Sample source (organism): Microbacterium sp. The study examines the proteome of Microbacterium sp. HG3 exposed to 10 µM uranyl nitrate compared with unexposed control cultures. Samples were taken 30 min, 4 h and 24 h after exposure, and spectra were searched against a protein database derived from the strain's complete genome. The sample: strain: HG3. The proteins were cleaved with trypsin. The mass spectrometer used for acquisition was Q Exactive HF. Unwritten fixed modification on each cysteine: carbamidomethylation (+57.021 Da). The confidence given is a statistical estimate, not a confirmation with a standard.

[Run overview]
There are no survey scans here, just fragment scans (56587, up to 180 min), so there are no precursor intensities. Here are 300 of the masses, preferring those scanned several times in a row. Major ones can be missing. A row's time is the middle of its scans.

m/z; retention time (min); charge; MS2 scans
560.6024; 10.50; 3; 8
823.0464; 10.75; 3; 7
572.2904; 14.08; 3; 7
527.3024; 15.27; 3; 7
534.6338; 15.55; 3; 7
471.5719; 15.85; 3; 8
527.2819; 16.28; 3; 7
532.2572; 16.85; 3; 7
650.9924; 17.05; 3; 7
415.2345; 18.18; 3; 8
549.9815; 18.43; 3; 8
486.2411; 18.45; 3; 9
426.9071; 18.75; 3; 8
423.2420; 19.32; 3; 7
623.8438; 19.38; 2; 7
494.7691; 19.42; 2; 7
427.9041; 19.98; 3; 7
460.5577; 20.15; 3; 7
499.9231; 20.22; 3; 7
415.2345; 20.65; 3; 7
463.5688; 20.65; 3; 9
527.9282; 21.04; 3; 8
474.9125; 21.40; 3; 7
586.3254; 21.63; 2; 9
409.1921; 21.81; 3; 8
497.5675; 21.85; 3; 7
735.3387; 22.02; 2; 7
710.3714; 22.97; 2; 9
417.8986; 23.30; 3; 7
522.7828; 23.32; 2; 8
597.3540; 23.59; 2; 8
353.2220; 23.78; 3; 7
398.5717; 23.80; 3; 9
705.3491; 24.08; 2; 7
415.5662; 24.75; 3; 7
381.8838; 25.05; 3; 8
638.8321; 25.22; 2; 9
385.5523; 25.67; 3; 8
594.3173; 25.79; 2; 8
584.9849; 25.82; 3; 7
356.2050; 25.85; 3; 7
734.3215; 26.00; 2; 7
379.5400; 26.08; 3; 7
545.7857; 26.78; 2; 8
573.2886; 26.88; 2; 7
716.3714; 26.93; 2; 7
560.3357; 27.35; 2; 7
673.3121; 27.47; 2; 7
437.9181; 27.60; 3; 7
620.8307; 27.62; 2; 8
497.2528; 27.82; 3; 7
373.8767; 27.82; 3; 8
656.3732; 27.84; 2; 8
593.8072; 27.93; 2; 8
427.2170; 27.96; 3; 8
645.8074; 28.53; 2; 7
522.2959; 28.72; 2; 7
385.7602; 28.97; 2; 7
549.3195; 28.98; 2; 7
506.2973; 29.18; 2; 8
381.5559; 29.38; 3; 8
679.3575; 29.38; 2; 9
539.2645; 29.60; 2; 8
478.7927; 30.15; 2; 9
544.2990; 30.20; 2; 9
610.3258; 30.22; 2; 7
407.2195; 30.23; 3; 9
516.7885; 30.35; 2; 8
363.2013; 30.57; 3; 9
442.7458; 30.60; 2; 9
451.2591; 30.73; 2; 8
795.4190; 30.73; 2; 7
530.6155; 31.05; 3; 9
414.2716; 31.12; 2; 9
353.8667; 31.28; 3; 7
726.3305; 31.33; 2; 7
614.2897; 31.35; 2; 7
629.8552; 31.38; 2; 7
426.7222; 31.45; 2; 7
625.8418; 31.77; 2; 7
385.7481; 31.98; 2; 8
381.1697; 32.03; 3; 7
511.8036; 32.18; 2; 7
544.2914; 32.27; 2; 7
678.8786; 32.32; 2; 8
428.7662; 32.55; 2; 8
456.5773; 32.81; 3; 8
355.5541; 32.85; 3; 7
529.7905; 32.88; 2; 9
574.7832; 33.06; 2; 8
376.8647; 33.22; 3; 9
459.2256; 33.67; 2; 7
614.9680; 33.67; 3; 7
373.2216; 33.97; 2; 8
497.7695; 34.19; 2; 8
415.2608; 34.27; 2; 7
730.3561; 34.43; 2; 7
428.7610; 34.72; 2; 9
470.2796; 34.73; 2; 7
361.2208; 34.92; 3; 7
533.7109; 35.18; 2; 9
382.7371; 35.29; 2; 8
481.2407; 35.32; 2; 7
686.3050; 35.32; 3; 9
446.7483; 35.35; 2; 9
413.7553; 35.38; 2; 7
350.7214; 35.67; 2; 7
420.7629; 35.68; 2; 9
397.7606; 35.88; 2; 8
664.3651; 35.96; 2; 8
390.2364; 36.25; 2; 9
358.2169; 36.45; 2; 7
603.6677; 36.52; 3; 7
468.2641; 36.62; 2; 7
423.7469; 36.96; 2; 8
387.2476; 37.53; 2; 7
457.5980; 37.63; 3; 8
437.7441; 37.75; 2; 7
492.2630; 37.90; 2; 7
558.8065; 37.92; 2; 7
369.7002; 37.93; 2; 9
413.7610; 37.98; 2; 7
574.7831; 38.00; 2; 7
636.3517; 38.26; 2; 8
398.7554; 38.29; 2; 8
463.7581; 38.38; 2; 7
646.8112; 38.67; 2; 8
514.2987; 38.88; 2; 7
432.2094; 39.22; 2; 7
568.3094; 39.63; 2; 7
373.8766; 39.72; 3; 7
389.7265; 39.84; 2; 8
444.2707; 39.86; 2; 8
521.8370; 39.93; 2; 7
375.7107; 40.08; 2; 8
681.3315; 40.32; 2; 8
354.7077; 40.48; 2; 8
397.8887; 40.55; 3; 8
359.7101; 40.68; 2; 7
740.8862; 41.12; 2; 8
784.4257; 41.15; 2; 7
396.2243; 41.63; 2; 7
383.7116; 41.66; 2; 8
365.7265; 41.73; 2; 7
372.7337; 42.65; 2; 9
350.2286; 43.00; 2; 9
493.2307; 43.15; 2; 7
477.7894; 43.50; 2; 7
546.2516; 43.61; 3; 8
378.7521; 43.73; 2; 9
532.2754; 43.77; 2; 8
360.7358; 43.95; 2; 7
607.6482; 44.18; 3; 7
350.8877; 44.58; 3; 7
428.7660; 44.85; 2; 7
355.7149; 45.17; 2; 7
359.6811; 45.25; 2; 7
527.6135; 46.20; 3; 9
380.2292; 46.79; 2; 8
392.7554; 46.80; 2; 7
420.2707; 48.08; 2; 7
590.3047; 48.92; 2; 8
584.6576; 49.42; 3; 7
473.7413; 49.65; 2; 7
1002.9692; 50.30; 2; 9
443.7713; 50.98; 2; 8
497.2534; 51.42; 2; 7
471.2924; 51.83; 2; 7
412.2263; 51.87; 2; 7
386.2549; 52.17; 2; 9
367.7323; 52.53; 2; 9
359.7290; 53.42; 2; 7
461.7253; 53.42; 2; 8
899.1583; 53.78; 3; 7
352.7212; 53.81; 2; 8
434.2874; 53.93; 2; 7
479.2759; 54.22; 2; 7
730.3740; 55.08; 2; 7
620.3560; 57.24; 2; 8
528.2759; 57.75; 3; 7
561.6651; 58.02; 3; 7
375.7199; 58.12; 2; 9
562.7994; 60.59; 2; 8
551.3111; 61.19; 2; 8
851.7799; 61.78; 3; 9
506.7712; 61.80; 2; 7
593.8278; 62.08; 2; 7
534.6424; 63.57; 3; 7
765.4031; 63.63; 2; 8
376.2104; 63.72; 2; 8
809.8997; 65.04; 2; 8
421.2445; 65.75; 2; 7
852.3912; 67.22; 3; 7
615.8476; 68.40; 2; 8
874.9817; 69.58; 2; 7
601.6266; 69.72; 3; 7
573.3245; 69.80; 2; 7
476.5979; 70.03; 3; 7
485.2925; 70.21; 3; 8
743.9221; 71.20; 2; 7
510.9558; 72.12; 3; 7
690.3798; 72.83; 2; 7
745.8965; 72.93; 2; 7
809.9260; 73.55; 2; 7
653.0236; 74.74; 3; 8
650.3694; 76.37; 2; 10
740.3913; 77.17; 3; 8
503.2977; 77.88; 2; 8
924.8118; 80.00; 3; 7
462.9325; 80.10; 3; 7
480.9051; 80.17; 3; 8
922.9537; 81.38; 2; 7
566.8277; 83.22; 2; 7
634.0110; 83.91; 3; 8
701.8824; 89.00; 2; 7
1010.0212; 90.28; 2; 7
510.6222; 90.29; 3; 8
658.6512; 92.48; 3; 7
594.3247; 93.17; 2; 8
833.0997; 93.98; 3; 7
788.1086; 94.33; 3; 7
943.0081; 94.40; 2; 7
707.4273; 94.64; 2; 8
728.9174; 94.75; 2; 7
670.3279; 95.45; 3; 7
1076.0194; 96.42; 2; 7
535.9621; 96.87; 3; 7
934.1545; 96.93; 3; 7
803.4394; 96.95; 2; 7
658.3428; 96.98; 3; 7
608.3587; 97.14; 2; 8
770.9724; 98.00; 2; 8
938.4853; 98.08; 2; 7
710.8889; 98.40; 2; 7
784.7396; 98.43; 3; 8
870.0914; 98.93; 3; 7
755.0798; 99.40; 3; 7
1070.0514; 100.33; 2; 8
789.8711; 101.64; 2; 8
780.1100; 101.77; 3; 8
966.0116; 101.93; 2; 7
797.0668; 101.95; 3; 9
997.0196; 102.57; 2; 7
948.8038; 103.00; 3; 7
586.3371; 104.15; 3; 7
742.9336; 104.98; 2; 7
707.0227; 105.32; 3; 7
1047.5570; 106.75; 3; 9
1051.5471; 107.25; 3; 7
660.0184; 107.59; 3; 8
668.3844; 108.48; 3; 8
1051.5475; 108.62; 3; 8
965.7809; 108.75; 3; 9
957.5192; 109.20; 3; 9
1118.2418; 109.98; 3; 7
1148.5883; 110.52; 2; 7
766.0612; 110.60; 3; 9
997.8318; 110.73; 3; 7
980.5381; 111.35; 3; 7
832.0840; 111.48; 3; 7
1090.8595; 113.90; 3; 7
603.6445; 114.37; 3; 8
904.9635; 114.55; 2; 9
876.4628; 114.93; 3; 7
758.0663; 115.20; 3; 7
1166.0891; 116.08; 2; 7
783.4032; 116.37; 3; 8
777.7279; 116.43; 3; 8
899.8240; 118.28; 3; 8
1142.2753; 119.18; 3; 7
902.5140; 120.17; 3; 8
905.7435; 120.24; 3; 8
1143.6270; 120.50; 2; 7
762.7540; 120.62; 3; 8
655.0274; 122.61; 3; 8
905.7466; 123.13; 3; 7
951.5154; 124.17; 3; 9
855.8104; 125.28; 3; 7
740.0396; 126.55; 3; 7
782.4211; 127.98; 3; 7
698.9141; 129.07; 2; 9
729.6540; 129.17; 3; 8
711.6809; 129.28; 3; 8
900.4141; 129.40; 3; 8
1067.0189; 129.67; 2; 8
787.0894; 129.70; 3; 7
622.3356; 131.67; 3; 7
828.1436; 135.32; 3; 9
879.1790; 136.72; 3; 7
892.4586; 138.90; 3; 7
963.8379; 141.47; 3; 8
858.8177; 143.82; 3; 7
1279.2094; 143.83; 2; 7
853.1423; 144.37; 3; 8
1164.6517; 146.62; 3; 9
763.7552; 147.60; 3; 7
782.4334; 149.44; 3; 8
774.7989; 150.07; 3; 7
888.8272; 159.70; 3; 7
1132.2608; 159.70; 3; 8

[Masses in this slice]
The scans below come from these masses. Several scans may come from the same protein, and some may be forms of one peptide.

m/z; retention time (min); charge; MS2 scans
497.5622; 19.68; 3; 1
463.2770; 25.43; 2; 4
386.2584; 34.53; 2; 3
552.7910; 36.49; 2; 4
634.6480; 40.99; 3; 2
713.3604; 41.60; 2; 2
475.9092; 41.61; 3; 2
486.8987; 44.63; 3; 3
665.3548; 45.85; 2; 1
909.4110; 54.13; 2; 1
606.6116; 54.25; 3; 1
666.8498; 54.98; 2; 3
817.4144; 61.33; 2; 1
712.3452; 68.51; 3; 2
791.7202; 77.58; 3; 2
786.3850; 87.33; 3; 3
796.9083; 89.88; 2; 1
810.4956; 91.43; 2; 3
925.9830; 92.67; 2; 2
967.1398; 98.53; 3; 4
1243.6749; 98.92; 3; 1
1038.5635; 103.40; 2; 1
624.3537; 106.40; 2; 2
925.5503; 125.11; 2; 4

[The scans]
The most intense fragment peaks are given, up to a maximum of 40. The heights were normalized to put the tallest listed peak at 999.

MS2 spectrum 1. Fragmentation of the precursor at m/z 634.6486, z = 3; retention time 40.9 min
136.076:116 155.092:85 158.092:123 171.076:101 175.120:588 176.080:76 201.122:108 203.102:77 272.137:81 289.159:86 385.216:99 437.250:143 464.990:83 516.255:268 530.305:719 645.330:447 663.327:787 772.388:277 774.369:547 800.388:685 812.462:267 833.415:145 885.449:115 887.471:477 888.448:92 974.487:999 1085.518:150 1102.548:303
Fragment assignments: y_1 175.120, y_2 289.159, y_4 530.305, y_5 645.330, y_6 774.369, y_7 887.471, y_8 974.487, y_9 1102.548, b_4 516.255, b_5 663.327, b_6 800.388, y_1-NH3 158.092, y_2-NH3 272.137, y_9-NH3 1085.518, a_6 772.388, internal SL 201.122
Candidate peptides:
1. MREVFHQSLEDLQNR (99%)
From: Phosphate-specific transport system accessory protein PhoU (MLI01_05350, A0A4Y4B596, Microbacterium maritypicum)
Apparently also in the isolation window: RIDAVYDVYR (2+), giving b_3 385.216, y_3 437.250, b_7 833.415, y_7 885.449

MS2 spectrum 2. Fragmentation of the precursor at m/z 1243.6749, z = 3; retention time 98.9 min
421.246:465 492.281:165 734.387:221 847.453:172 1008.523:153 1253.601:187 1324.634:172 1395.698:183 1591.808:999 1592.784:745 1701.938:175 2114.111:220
Fragment assignments: y_9 1008.523, y_11 1253.601, y_12 1324.634, y_13 1395.698, y_15 1591.808, y_20 2114.111, b_4-NH3 421.246, b_5-NH3 492.281, b_7-NH3 734.387
Candidate peptides:
1. QPLVANQLQLSITHAPIIAQPVAANMAGYDQSLVR with an M+1 precursor (55%)

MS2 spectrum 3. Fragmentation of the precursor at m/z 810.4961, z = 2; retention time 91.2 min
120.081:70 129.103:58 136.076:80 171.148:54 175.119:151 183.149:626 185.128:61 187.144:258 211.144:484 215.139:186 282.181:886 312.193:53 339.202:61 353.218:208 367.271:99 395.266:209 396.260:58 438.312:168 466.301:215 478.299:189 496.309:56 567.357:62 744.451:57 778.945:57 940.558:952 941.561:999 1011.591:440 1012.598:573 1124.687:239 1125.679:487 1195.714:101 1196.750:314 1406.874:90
Fragment assignments: y_1 175.119, y_10 940.558, y_11 1011.591, y_12 1124.687, y_13 1195.714, b_2 215.139, b_3 312.193, b_5 496.309, b_5-H2O 478.299, a_2 187.144, internal PLA 282.181, internal AIAP 353.218, internal LPLA 395.266, internal PLAIA 466.301, y_10 M+1 941.561
Candidate peptides:
1. TLPLAIAPVVIGTGAAR (99%)
From: 1,4-dihydroxy-2-naphthoate octaprenyltransferase (menA, A0AAD3X4S1, Microbacterium maritypicum)

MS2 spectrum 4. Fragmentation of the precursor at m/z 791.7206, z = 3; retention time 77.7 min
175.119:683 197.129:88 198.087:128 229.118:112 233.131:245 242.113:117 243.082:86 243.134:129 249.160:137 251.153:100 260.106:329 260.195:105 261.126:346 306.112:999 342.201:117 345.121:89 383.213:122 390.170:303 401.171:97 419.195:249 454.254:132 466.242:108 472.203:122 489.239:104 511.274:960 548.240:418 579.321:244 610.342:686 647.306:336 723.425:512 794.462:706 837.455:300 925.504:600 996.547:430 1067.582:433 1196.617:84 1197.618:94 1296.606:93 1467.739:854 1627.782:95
Fragment assignments: y_1 175.119, y_3 383.213, y_4 454.254, y_5 511.274, y_6 610.342, y_7 723.425, y_8 794.462, y_9 925.504, y_10 996.547, y_11 1067.582, y_12 1196.617, y_15 1467.739, y_16 1627.782, b_3 306.112, b_4 419.195, b_5 548.240, b_6 647.306, b_3-CH4SO 242.113, internal EV 229.118, internal M(ox)L-CO 233.131, internal LE 243.134, internal VC 260.106, internal M(ox)L 261.126, internal LEV 342.201, internal CPS 345.121, internal M(ox)LE 390.170, internal PSSEA 472.203, internal M(ox)LEV 489.239, y_12 M+1 1197.618
Candidate peptides:
1. SAM(ox)LEVVCPSSEAAMALVGAAHR (99%)
From: Probable cell division protein WhiA (whiA, A0AAJ5VDP6, Microbacterium maritypicum)

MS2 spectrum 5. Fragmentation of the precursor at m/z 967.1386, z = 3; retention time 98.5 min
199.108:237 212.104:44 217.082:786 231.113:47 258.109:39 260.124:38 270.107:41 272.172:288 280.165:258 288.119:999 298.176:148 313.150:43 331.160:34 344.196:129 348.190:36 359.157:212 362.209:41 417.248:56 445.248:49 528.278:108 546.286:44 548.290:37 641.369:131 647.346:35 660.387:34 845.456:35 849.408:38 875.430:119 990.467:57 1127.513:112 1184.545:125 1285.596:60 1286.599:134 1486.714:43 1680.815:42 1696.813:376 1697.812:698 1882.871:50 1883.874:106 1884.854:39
Fragment assignments: y_2 272.172, y_7 875.430, y_8 990.467, y_9 1127.513, y_10 1184.545, y_11 1285.596, y_15 1696.813, y_16 1882.871, b_2 217.082, b_3 288.119, b_4 359.157, b_3-H2O 270.107, a_3 260.124, a_4 331.160, internal PT 199.108, internal PN 212.104, internal DAA 258.109, internal PTV-H2O 280.165, internal PTV 298.176, internal FTL-H2O 344.196, internal TVF 348.190, internal FTL 362.209, internal PTVF 445.248, internal FTLW 548.290, y_15 M+1 1697.812, y_16 M+1 1883.874
Candidate peptides:
1. TDAAPTVFTLWPNSLTGHDQTTSWPR (90%)

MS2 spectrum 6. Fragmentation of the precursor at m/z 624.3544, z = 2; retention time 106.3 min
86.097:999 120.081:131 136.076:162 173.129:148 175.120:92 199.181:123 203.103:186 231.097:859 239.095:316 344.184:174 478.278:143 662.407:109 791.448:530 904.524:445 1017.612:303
Fragment assignments: y_1 175.120, y_4 478.278, y_6 662.407, y_7 791.448, y_8 904.524, y_9 1017.612, b_2 231.097, b_3 344.184, a_2 203.103, imm. L/I 86.097, imm. F 120.081
Candidate peptides:
1. TELIEALFGVR (99%)

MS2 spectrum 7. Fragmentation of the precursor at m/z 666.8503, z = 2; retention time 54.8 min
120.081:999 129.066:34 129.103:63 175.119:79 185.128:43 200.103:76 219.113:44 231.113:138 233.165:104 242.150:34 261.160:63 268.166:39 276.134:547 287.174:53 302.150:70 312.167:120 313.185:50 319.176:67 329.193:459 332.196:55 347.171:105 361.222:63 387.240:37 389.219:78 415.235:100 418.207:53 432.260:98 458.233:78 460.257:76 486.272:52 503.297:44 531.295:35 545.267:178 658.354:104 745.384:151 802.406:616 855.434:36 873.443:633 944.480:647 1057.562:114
Fragment assignments: y_1 175.119, y_3 329.193, y_4 458.233, y_5 545.267, y_6 658.354, y_7 745.384, y_8 802.406, y_9 873.443, y_10 944.480, y_11 1057.562, b_2 129.066, b_3 276.134, b_4 389.219, b_5 460.257, b_6 531.295, y_3-NH3 312.167, y_9-H2O 855.434, a_4 361.222, a_5 432.260, a_6 503.297, internal LA 185.128, internal AAG 200.103, internal AF 219.113, internal FL-CO 233.165, internal FL 261.160, internal LAAG 313.185, internal AFL 332.196, imm. F 120.081
Candidate peptides:
1. GAFLAAGSLSEPGR (99%)
From: Probable cell division protein WhiA (whiA, A0AAJ5VDP6, Microbacterium maritypicum)

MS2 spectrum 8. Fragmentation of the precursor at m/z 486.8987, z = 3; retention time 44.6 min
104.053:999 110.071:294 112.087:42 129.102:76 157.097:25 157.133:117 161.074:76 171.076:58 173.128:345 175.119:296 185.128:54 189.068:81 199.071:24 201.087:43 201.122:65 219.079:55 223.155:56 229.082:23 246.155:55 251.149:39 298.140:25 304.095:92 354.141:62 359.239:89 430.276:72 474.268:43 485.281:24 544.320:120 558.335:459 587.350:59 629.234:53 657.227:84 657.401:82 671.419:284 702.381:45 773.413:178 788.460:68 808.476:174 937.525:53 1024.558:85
Fragment assignments: y_1 175.119, y_2 246.155, y_3 359.239, y_5 558.335, y_6 671.419, y_7 808.476, y_8 937.525, y_9 1024.558, b_2 189.068, b_3 304.095, a_2 161.074, internal IA-CO 157.133, internal IA 185.128, internal MS 219.079, internal HI-CO 223.155, internal HI 251.149, internal SEH 354.141, imm. M 104.053, imm. H 110.071, imm. R-NH3 112.087
Candidate peptides:
1. MGDMSEHIAQLAR (95%)
From: Phosphate-specific transport system accessory protein PhoU (MLI01_05350, A0A4Y4B596, Microbacterium maritypicum)

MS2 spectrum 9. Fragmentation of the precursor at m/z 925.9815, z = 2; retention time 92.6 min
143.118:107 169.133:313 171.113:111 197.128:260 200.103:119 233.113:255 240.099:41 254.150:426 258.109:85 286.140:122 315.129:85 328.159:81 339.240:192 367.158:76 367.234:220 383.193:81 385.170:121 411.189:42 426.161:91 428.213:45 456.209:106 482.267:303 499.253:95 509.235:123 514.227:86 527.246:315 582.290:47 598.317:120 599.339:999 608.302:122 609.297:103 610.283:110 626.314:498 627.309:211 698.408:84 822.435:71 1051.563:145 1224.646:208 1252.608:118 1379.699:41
Fragment assignments: y_2 233.113, y_6 599.339, y_7 698.408, y_13 1224.646, b_2 200.103, b_3 328.159, b_5 514.227, b_6 627.309, b_13 1252.608, b_6-H2O 609.297, b_6-NH3 610.283, internal PVG 254.150, internal GLD 286.140, internal QEG 315.129, internal AVPV 367.234, internal PGTE 385.170, internal QEGI 428.213, internal PGTEA 456.209, internal PGTEAA 527.246
Candidate peptides:
1. AQQEGIPGTEAAVPVGLDV (90%)
From: Probable cell division protein WhiA (whiA, A0AAJ5VDP6, Microbacterium maritypicum)

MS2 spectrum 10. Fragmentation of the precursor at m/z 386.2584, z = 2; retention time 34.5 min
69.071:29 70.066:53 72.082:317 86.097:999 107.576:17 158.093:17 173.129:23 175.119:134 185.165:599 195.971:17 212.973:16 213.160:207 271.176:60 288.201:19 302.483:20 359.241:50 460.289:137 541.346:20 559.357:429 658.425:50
Fragment assignments: y_1 175.119, y_2 288.201, y_3 359.241, y_4 460.289, y_5 559.357, y_6 658.425, b_2 213.160, y_1-NH3 158.093, y_2-NH3 271.176, y_5-H2O 541.346, a_2 185.165, imm. V 72.082, imm. L/I 86.097
Candidate peptides:
1. IVVTALR (99%)
From: Phosphate-specific transport system accessory protein PhoU (MLI01_05350, A0A4Y4B596, Microbacterium maritypicum)

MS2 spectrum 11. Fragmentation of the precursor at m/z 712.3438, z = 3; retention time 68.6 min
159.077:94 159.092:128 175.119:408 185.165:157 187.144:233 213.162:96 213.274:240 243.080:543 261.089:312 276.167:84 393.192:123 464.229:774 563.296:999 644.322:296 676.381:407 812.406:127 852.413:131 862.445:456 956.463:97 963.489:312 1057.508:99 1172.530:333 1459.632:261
Fragment assignments: y_1 175.119, y_3 393.192, y_4 464.229, y_5 563.296, y_6 676.381, y_8 862.445, y_9 963.489, b_2 261.089, b_5 644.322, b_7 812.406, b_9 956.463, b_10 1057.508, b_11 1172.530, b_14 1459.632, b_2-H2O 243.080, internal AS 159.077
Candidate peptides:
1. (ac)-SMLNRPASGTDTGEIVASMR (99%)
From: General stress protein 17M-like domain-containing protein (PWF71_10960, A0AAJ5SK05, Microbacterium maritypicum)

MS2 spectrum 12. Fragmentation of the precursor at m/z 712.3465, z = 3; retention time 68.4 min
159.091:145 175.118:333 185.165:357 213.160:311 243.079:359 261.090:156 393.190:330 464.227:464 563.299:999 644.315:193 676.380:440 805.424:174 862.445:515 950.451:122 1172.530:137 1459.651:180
The same precursor as scan 11 and at about the same time. Recurring here: that scan's b_11, b_14, y_1, y_3, y_4, y_5, y_6 and y_8.
Fragment assignments: y_1 175.118, y_3 393.190, y_4 464.227, y_5 563.299, y_6 676.380, y_7 805.424, y_8 862.445, b_2 261.090, b_5 644.315, b_11 1172.530, b_14 1459.651, b_2-H2O 243.079, internal IV-CO 185.165, internal IV 213.160
Candidate peptides:
1. (ac)-SMLNRPASGTDTGEIVASMR (99%)
From: General stress protein 17M-like domain-containing protein (PWF71_10960, A0AAJ5SK05, Microbacterium maritypicum)

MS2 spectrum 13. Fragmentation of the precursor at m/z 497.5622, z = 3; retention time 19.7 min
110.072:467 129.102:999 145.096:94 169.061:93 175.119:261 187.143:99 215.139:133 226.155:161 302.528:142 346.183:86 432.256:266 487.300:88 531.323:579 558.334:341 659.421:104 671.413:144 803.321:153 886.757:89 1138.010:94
Relative to scan 8, the neutral mass is about 31.99 Da heavier. The peaks in common include scan 8's y_1, y_5 and y_6.
Fragment assignments: y_1 175.119, y_4 487.300, y_5 558.334, y_6 671.413, imm. H 110.072
Candidate peptides:
1. M(ox)GDM(ox)SEHIAQLAR (90%)
From: Phosphate-specific transport system accessory protein PhoU (MLI01_05350, A0A4Y4B596, Microbacterium maritypicum)

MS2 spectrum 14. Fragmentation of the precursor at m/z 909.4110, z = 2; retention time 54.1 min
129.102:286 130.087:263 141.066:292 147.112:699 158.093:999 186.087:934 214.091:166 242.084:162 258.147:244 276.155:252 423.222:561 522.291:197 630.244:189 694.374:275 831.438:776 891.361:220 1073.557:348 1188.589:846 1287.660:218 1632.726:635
Fragment assignments: y_1 147.112, y_2 276.155, y_3 423.222, y_4 522.291, y_6 694.374, y_7 831.438, y_9 1073.557, y_10 1188.589, y_11 1287.660, y_14 1632.726, b_2 186.087, b_6 630.244, y_1-H2O 129.102, y_1-NH3 130.087, y_2-H2O 258.147, a_2 158.093
Candidate peptides:
1. NADDDVDELHATVFEK (99%)
From: Phosphate-specific transport system accessory protein PhoU (MLI01_05350, A0A4Y4B596, Microbacterium maritypicum)

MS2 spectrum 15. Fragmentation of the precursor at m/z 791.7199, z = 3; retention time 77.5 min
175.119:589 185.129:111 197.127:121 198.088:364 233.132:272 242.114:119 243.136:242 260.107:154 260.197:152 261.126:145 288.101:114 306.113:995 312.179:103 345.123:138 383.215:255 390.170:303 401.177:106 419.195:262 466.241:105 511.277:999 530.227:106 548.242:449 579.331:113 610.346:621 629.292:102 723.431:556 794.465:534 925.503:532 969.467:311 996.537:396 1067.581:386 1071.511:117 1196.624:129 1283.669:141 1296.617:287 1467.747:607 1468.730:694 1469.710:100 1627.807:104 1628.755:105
The same precursor as scan 4 and at about the same time. The peaks in common include scan 4's y_6, y_7, y_8, y_9, y_10, y_11, y_12 and y_15.
Fragment assignments: y_1 175.119, y_2 312.179, y_3 383.215, y_5 511.277, y_6 610.346, y_7 723.431, y_8 794.465, y_9 925.503, y_10 996.537, y_11 1067.581, y_12 1196.624, y_13 1283.669, y_15 1467.747, b_3 306.113, b_4 419.195, b_5 548.242, y_19-NH3++ 969.467, b_3-CH4SO 242.114, b_3-H2O 288.101, b_5-H2O 530.227, b_6-H2O 629.292, internal AL 185.129, internal M(ox)L-CO 233.132, internal LE 243.136, internal VC 260.107, internal M(ox)L 261.126, internal CPS 345.123, internal M(ox)LE 390.170
Candidate peptides:
1. SAM(ox)LEVVCPSSEAAMALVGAAHR (99%)
From: Probable cell division protein WhiA (whiA, A0AAJ5VDP6, Microbacterium maritypicum)

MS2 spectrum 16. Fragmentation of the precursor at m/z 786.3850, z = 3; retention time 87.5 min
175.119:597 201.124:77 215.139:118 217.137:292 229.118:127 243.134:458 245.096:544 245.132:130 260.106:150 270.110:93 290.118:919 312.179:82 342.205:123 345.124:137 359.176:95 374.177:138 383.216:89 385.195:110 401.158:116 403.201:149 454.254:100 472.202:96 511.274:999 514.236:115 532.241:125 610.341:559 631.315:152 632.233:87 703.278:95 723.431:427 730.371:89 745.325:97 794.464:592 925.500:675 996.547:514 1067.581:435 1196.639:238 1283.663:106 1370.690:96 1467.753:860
Compared with scan 15, this peptide measures about 16.00 Da lighter. Shared peaks include that scan's y_7, y_8, y_9, y_10, y_11, y_12, y_13 and y_15. Moved by the same mass: scan 15's b_4 to 403.201, b_5 to 532.241.
Fragment assignments: y_1 175.119, y_2 312.179, y_3 383.216, y_4 454.254, y_5 511.274, y_6 610.341, y_7 723.431, y_8 794.464, y_9 925.500, y_10 996.547, y_11 1067.581, y_12 1196.639, y_13 1283.663, y_14 1370.690, y_15 1467.753, b_3 290.118, b_4 403.201, b_5 532.241, b_6 631.315, b_7 730.371, b_4-H2O 385.195, b_5-H2O 514.236, internal EV-CO 201.124, internal LE-CO 215.139, internal ML-CO 217.137, internal EV 229.118, internal LE 243.134, internal ML 245.132, internal VC 260.106, internal LEV 342.205, internal CPS 345.124, internal VVC 359.176, internal MLE 374.177, internal PSSEA 472.202
Candidate peptides:
1. SAMLEVVCPSSEAAMALVGAAHR (99%)
From: Probable cell division protein WhiA (whiA, A0AAJ5VDP6, Microbacterium maritypicum)

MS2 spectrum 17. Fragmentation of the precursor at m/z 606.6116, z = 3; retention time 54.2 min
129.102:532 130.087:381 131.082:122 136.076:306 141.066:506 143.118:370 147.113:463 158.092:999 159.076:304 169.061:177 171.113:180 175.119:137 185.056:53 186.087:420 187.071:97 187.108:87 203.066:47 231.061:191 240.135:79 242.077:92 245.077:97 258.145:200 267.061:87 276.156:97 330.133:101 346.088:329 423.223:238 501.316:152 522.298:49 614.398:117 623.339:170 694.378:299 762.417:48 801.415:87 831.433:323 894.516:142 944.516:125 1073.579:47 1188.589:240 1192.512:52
The same neutral mass as scan 14, at another charge and at about the same time. The peaks in common include scan 14's b_2, y_1, y_2, y_3, y_6, y_7 and y_10.
Fragment assignments: y_1 147.113, y_2 276.156, y_3 423.223, y_5 623.339, y_6 694.378, y_7 831.433, y_8 944.516, y_10 1188.589, b_2 186.087, y_1-H2O 129.102, y_1-NH3 130.087, y_2-H2O 258.145, b_2-NH3 169.061, a_2 158.092, internal AD-CO 159.076, internal AD 187.071, internal DD-CO 203.066, internal DD 231.061, internal DE 245.077, internal DDD 346.088
Candidate peptides:
1. NADDDVDELHATVFEK (99%)
From: Phosphate-specific transport system accessory protein PhoU (MLI01_05350, A0A4Y4B596, Microbacterium maritypicum)

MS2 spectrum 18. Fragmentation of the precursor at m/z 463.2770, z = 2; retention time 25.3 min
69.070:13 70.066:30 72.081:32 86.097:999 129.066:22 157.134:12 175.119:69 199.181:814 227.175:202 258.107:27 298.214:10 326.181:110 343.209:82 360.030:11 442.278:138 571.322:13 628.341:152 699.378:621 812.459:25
Fragment assignments: y_1 175.119, y_3 343.209, y_4 442.278, y_5 571.322, y_6 628.341, y_7 699.378, y_8 812.459, b_2 227.175, b_3 298.214, y_3-NH3 326.181, a_2 199.181, internal AG 129.066, internal AGE 258.107, imm. P 70.066, imm. V 72.081, imm. L/I 86.097
Candidate peptides:
1. LIAGEVPAR (99%)
From: General stress protein 17M-like domain-containing protein (PWF71_10960, A0AAJ5SK05, Microbacterium maritypicum)

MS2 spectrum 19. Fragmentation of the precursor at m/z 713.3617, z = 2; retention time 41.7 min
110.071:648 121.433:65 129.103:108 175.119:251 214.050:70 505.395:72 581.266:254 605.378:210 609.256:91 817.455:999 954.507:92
Fragment assignments: y_1 175.119, y_5 605.378, y_7 817.455, y_8 954.507, b_5 609.256, a_5 581.266, imm. H 110.071
Candidate peptides:
1. IDNEHPDFIAVR (90%)

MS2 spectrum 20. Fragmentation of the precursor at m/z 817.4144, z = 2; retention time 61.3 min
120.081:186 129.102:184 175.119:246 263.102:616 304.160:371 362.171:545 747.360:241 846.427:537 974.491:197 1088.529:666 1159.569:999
Fragment assignments: y_1 175.119, y_2 304.160, y_6 747.360, y_7 846.427, y_8 974.491, y_9 1088.529, y_10 1159.569, b_2 263.102, b_3 362.171, imm. F 120.081
Candidate peptides:
1. FDVIANQVTINDER (99%)
From: Amino acid ABC transporter substrate-binding protein (F6W70_03280, A0AAD3ZYY4, Microbacterium maritypicum)

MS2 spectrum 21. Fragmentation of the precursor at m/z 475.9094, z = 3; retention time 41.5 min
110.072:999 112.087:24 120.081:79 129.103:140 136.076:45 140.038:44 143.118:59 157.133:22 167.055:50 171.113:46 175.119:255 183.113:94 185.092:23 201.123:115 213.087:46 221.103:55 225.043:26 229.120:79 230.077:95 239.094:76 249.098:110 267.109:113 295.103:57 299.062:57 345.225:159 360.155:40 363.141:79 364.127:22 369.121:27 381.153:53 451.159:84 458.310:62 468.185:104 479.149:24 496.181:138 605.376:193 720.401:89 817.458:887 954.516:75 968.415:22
Same neutral mass as scan 19, in a different charge state and at about the same time. Recurring here: that scan's y_1, y_5, y_7 and y_8.
Fragment assignments: y_1 175.119, y_3 345.225, y_4 458.310, y_5 605.376, y_6 720.401, y_7 817.458, y_8 954.516, b_2 229.120, b_8 968.415, a_2 201.123, internal AV-CO 143.118, internal AV 171.113, internal PD-CO 185.092, internal PD 213.087, internal DN 230.077, internal EH-H2O 249.098, internal EH 267.109, internal PDF 360.155, internal NEH-H2O 363.141, internal NEH 381.153, internal DNEH 496.181, imm. H 110.072, imm. R-NH3 112.087, imm. F 120.081
Candidate peptides:
1. IDNEHPDFIAVR (99%)

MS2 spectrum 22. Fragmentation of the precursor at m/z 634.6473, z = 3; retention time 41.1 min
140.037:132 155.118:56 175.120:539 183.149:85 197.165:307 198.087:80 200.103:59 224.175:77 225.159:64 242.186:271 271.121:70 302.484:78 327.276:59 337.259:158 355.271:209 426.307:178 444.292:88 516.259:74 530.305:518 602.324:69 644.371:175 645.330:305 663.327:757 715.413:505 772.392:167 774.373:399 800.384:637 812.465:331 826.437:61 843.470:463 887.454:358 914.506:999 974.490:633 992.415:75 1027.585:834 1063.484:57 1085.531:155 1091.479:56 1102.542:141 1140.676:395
Same precursor as scan 1 and at about the same time. Recurring here: that scan's b_6, y_1, y_4, y_5, y_6, y_7, y_8 and y_9.
Fragment assignments: y_1 175.120, y_4 530.305, y_5 645.330, y_6 774.373, y_7 887.454, y_8 974.490, y_9 1102.542, b_4 516.259, b_5 663.327, b_6 800.384, b_2-NH3 271.121, a_6 772.392
Candidate peptides:
1. MREVFHQSLEDLQNR (99%)
From: Phosphate-specific transport system accessory protein PhoU (MLI01_05350, A0A4Y4B596, Microbacterium maritypicum)
Apparently also in the isolation window: KLIAQAAEGVLR (2+), giving b_2 242.186, b_3 355.271, b_4 426.307, y_4 444.292, y_6 644.371, y_7 715.413, y_8 843.470, y_9 914.506, y_10 1027.585, y_11 1140.676

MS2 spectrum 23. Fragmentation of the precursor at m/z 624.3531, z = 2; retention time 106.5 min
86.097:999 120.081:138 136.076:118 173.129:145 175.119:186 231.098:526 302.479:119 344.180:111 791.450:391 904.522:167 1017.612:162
The same precursor as scan 6 and at about the same time. Recurring here: scan 6's b_2, b_3, y_1, y_7, y_8 and y_9.
Fragment assignments: y_1 175.119, y_7 791.450, y_8 904.522, y_9 1017.612, b_2 231.098, b_3 344.180, imm. L/I 86.097, imm. F 120.081
Candidate peptides:
1. TELIEALFGVR (90%)

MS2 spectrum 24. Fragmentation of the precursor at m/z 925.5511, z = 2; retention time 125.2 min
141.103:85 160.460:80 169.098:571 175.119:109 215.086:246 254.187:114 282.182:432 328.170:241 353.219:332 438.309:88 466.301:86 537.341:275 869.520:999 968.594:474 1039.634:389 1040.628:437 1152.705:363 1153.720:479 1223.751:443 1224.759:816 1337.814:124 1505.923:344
Fragment assignments: y_1 175.119, y_8 869.520, y_9 968.594, y_10 1039.634, y_11 1152.705, y_12 1223.751, b_2-H2O 215.086, b_3-H2O 328.170, internal PA-CO 141.103, internal PA 169.098, internal LPA 282.182, internal PAIA 353.219, internal PAIAL 466.301, internal PAIALA 537.341
Candidate peptides:
1. MTLPAIALAVPVIGQLSR (90%)
From: ABC transporter permease (MLI01_02750, A0A4Y4B4H9, Microbacterium maritypicum)

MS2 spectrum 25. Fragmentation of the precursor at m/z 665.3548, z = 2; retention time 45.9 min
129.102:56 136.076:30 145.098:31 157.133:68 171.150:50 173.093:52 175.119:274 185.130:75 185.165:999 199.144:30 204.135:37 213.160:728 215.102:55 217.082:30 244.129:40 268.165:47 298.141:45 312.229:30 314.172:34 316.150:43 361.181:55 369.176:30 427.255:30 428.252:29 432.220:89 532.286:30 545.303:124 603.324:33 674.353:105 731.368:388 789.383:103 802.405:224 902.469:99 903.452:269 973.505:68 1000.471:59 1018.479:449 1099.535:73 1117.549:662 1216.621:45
Fragment assignments: y_1 175.119, y_3 361.181, y_4 432.220, y_5 545.303, y_6 674.353, y_7 731.368, y_8 802.405, y_9 903.452, y_10 1018.479, y_11 1117.549, y_12 1216.621, b_2 213.160, b_3 312.229, b_4 427.255, y_10-H2O 1000.471, y_11-H2O 1099.535, a_2 185.165, internal TA-CO 145.098, internal VV-CO 171.150, internal TA 173.093, internal VV 199.144, internal VD 215.102, internal DT 217.082, internal VDT-H2O 298.141, internal VVD 314.172, internal VDT 316.150
Candidate peptides:
1. IVVDTAGELAADR (99%)
Apparently also in the isolation window: ALTAAIDAASVGNR (2+), giving b_2 185.130, b_5 428.252, y_5 532.286, y_6 603.324, y_8 789.383, y_9 902.469, y_10 973.505

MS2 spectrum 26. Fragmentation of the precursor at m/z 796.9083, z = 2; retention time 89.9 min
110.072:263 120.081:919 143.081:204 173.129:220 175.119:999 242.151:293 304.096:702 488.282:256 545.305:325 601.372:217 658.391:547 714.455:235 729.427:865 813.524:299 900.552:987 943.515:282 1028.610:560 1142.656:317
Fragment assignments: y_1 175.119, y_4 488.282, y_5 601.372, y_6 714.455, y_7 813.524, y_8 900.552, y_9 1028.610, y_10 1142.656, b_3 304.096, imm. F 120.081
Candidate peptides:
1. MGDFNQSVILEAIR (99%)
From: Sugar kinase (MLI01_11910, A0A4Y4B3U8, Microbacterium maritypicum)

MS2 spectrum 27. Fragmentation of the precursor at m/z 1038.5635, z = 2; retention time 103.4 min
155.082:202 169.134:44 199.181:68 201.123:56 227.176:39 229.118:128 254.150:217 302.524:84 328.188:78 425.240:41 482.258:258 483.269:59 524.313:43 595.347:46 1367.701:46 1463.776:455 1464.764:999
Fragment assignments: y_14 1463.776, b_2 229.118, b_3 328.188, b_5-H2O 482.258, b_6-H2O 595.347, a_2 201.123
Candidate peptides:
1. DIVATLPPPASPAWEVLGSR (60%)

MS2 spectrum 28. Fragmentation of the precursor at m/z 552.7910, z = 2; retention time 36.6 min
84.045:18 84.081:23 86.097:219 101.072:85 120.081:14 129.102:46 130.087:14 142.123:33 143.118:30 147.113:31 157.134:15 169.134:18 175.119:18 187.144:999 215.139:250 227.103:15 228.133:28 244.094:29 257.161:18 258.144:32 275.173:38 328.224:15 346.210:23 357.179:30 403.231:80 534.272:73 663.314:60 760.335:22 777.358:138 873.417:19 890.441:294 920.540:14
Fragment assignments: y_1 147.113, y_2 275.173, y_3 346.210, y_4 403.231, y_5 534.272, y_6 663.314, y_7 777.358, y_8 890.441, b_2 215.139, b_3 328.224, y_1-H2O 129.102, y_1-NH3 130.087, y_2-H2O 257.161, y_2-NH3 258.144, y_7-NH3 760.335, y_8-NH3 873.417, a_2 187.144, internal LN 228.133, internal NE 244.094, internal LNE 357.179, imm. E-H2O 84.045, imm. K-NH3 84.081, imm. L/I 86.097, imm. Q 101.072
Candidate peptides:
1. TILNEMGAQK (99%)
From: Probable cell division protein WhiA (whiA, A0AAJ5VDP6, Microbacterium maritypicum)

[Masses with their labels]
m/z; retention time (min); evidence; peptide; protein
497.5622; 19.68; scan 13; M(ox)GDM(ox)SEHIAQLAR; Phosphate-specific transport system accessory protein PhoU (A0A4Y4B596)
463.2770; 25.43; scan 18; LIAGEVPAR; General stress protein 17M-like domain-containing protein (A0AAJ5SK05)
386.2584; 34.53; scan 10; IVVTALR; Phosphate-specific transport system accessory protein PhoU (A0A4Y4B596)
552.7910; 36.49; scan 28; TILNEMGAQK; whiA
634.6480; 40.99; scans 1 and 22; MREVFHQSLEDLQNR; Phosphate-specific transport system accessory protein PhoU (A0A4Y4B596)
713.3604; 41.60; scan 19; IDNEHPDFIAVR; -
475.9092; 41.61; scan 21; IDNEHPDFIAVR; -
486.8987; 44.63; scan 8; MGDMSEHIAQLAR; Phosphate-specific transport system accessory protein PhoU (A0A4Y4B596)
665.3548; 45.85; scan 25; IVVDTAGELAADR; -
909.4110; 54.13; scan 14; NADDDVDELHATVFEK; Phosphate-specific transport system accessory protein PhoU (A0A4Y4B596)
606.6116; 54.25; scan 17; NADDDVDELHATVFEK; Phosphate-specific transport system accessory protein PhoU (A0A4Y4B596)
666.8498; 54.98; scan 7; GAFLAAGSLSEPGR; whiA
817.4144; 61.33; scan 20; FDVIANQVTINDER; Amino acid ABC transporter substrate-binding protein (A0AAD3ZYY4)
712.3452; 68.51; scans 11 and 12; (ac)-SMLNRPASGTDTGEIVASMR; General stress protein 17M-like domain-containing protein (A0AAJ5SK05)
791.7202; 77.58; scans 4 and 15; SAM(ox)LEVVCPSSEAAMALVGAAHR; whiA
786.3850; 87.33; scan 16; SAMLEVVCPSSEAAMALVGAAHR; whiA
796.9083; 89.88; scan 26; MGDFNQSVILEAIR; Sugar kinase (A0A4Y4B3U8)
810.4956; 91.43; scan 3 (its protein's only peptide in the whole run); TLPLAIAPVVIGTGAAR; menA (rests on one peptide)
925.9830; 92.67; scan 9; AQQEGIPGTEAAVPVGLDV; whiA
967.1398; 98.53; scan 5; TDAAPTVFTLWPNSLTGHDQTTSWPR; -
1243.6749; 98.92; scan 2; QPLVANQLQLSITHAPIIAQPVAANMAGYDQSLVR with an M+1 precursor (uncertain); -
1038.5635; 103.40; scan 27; DIVATLPPPASPAWEVLGSR (uncertain); -
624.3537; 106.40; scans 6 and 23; TELIEALFGVR; -
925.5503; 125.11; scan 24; MTLPAIALAVPVIGQLSR; ABC transporter permease (A0A4Y4B4H9)

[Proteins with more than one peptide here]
- Scans 1, 8, 10, 13, 14, 17 and 22: 4 peptides of Phosphate-specific transport system accessory protein PhoU (MLI01_05350, A0A4Y4B596, Microbacterium maritypicum). These scans cover residues 5-19, 83-89, 97-109 and 156-171 of its 240 residues.
- Scans 4, 7, 9, 15, 16 and 28: 4 peptides of Probable cell division protein WhiA (whiA, A0AAJ5VDP6, Microbacterium maritypicum). These scans cover residues 132-168, 194-203 and 307-325 of its 325 residues.
- Scans 11, 12 and 18: 2 peptides of General stress protein 17M-like domain-containing protein (PWF71_10960, A0AAJ5SK05, Microbacterium maritypicum). These scans cover residues 2-21 and 33-41 of its 241 residues.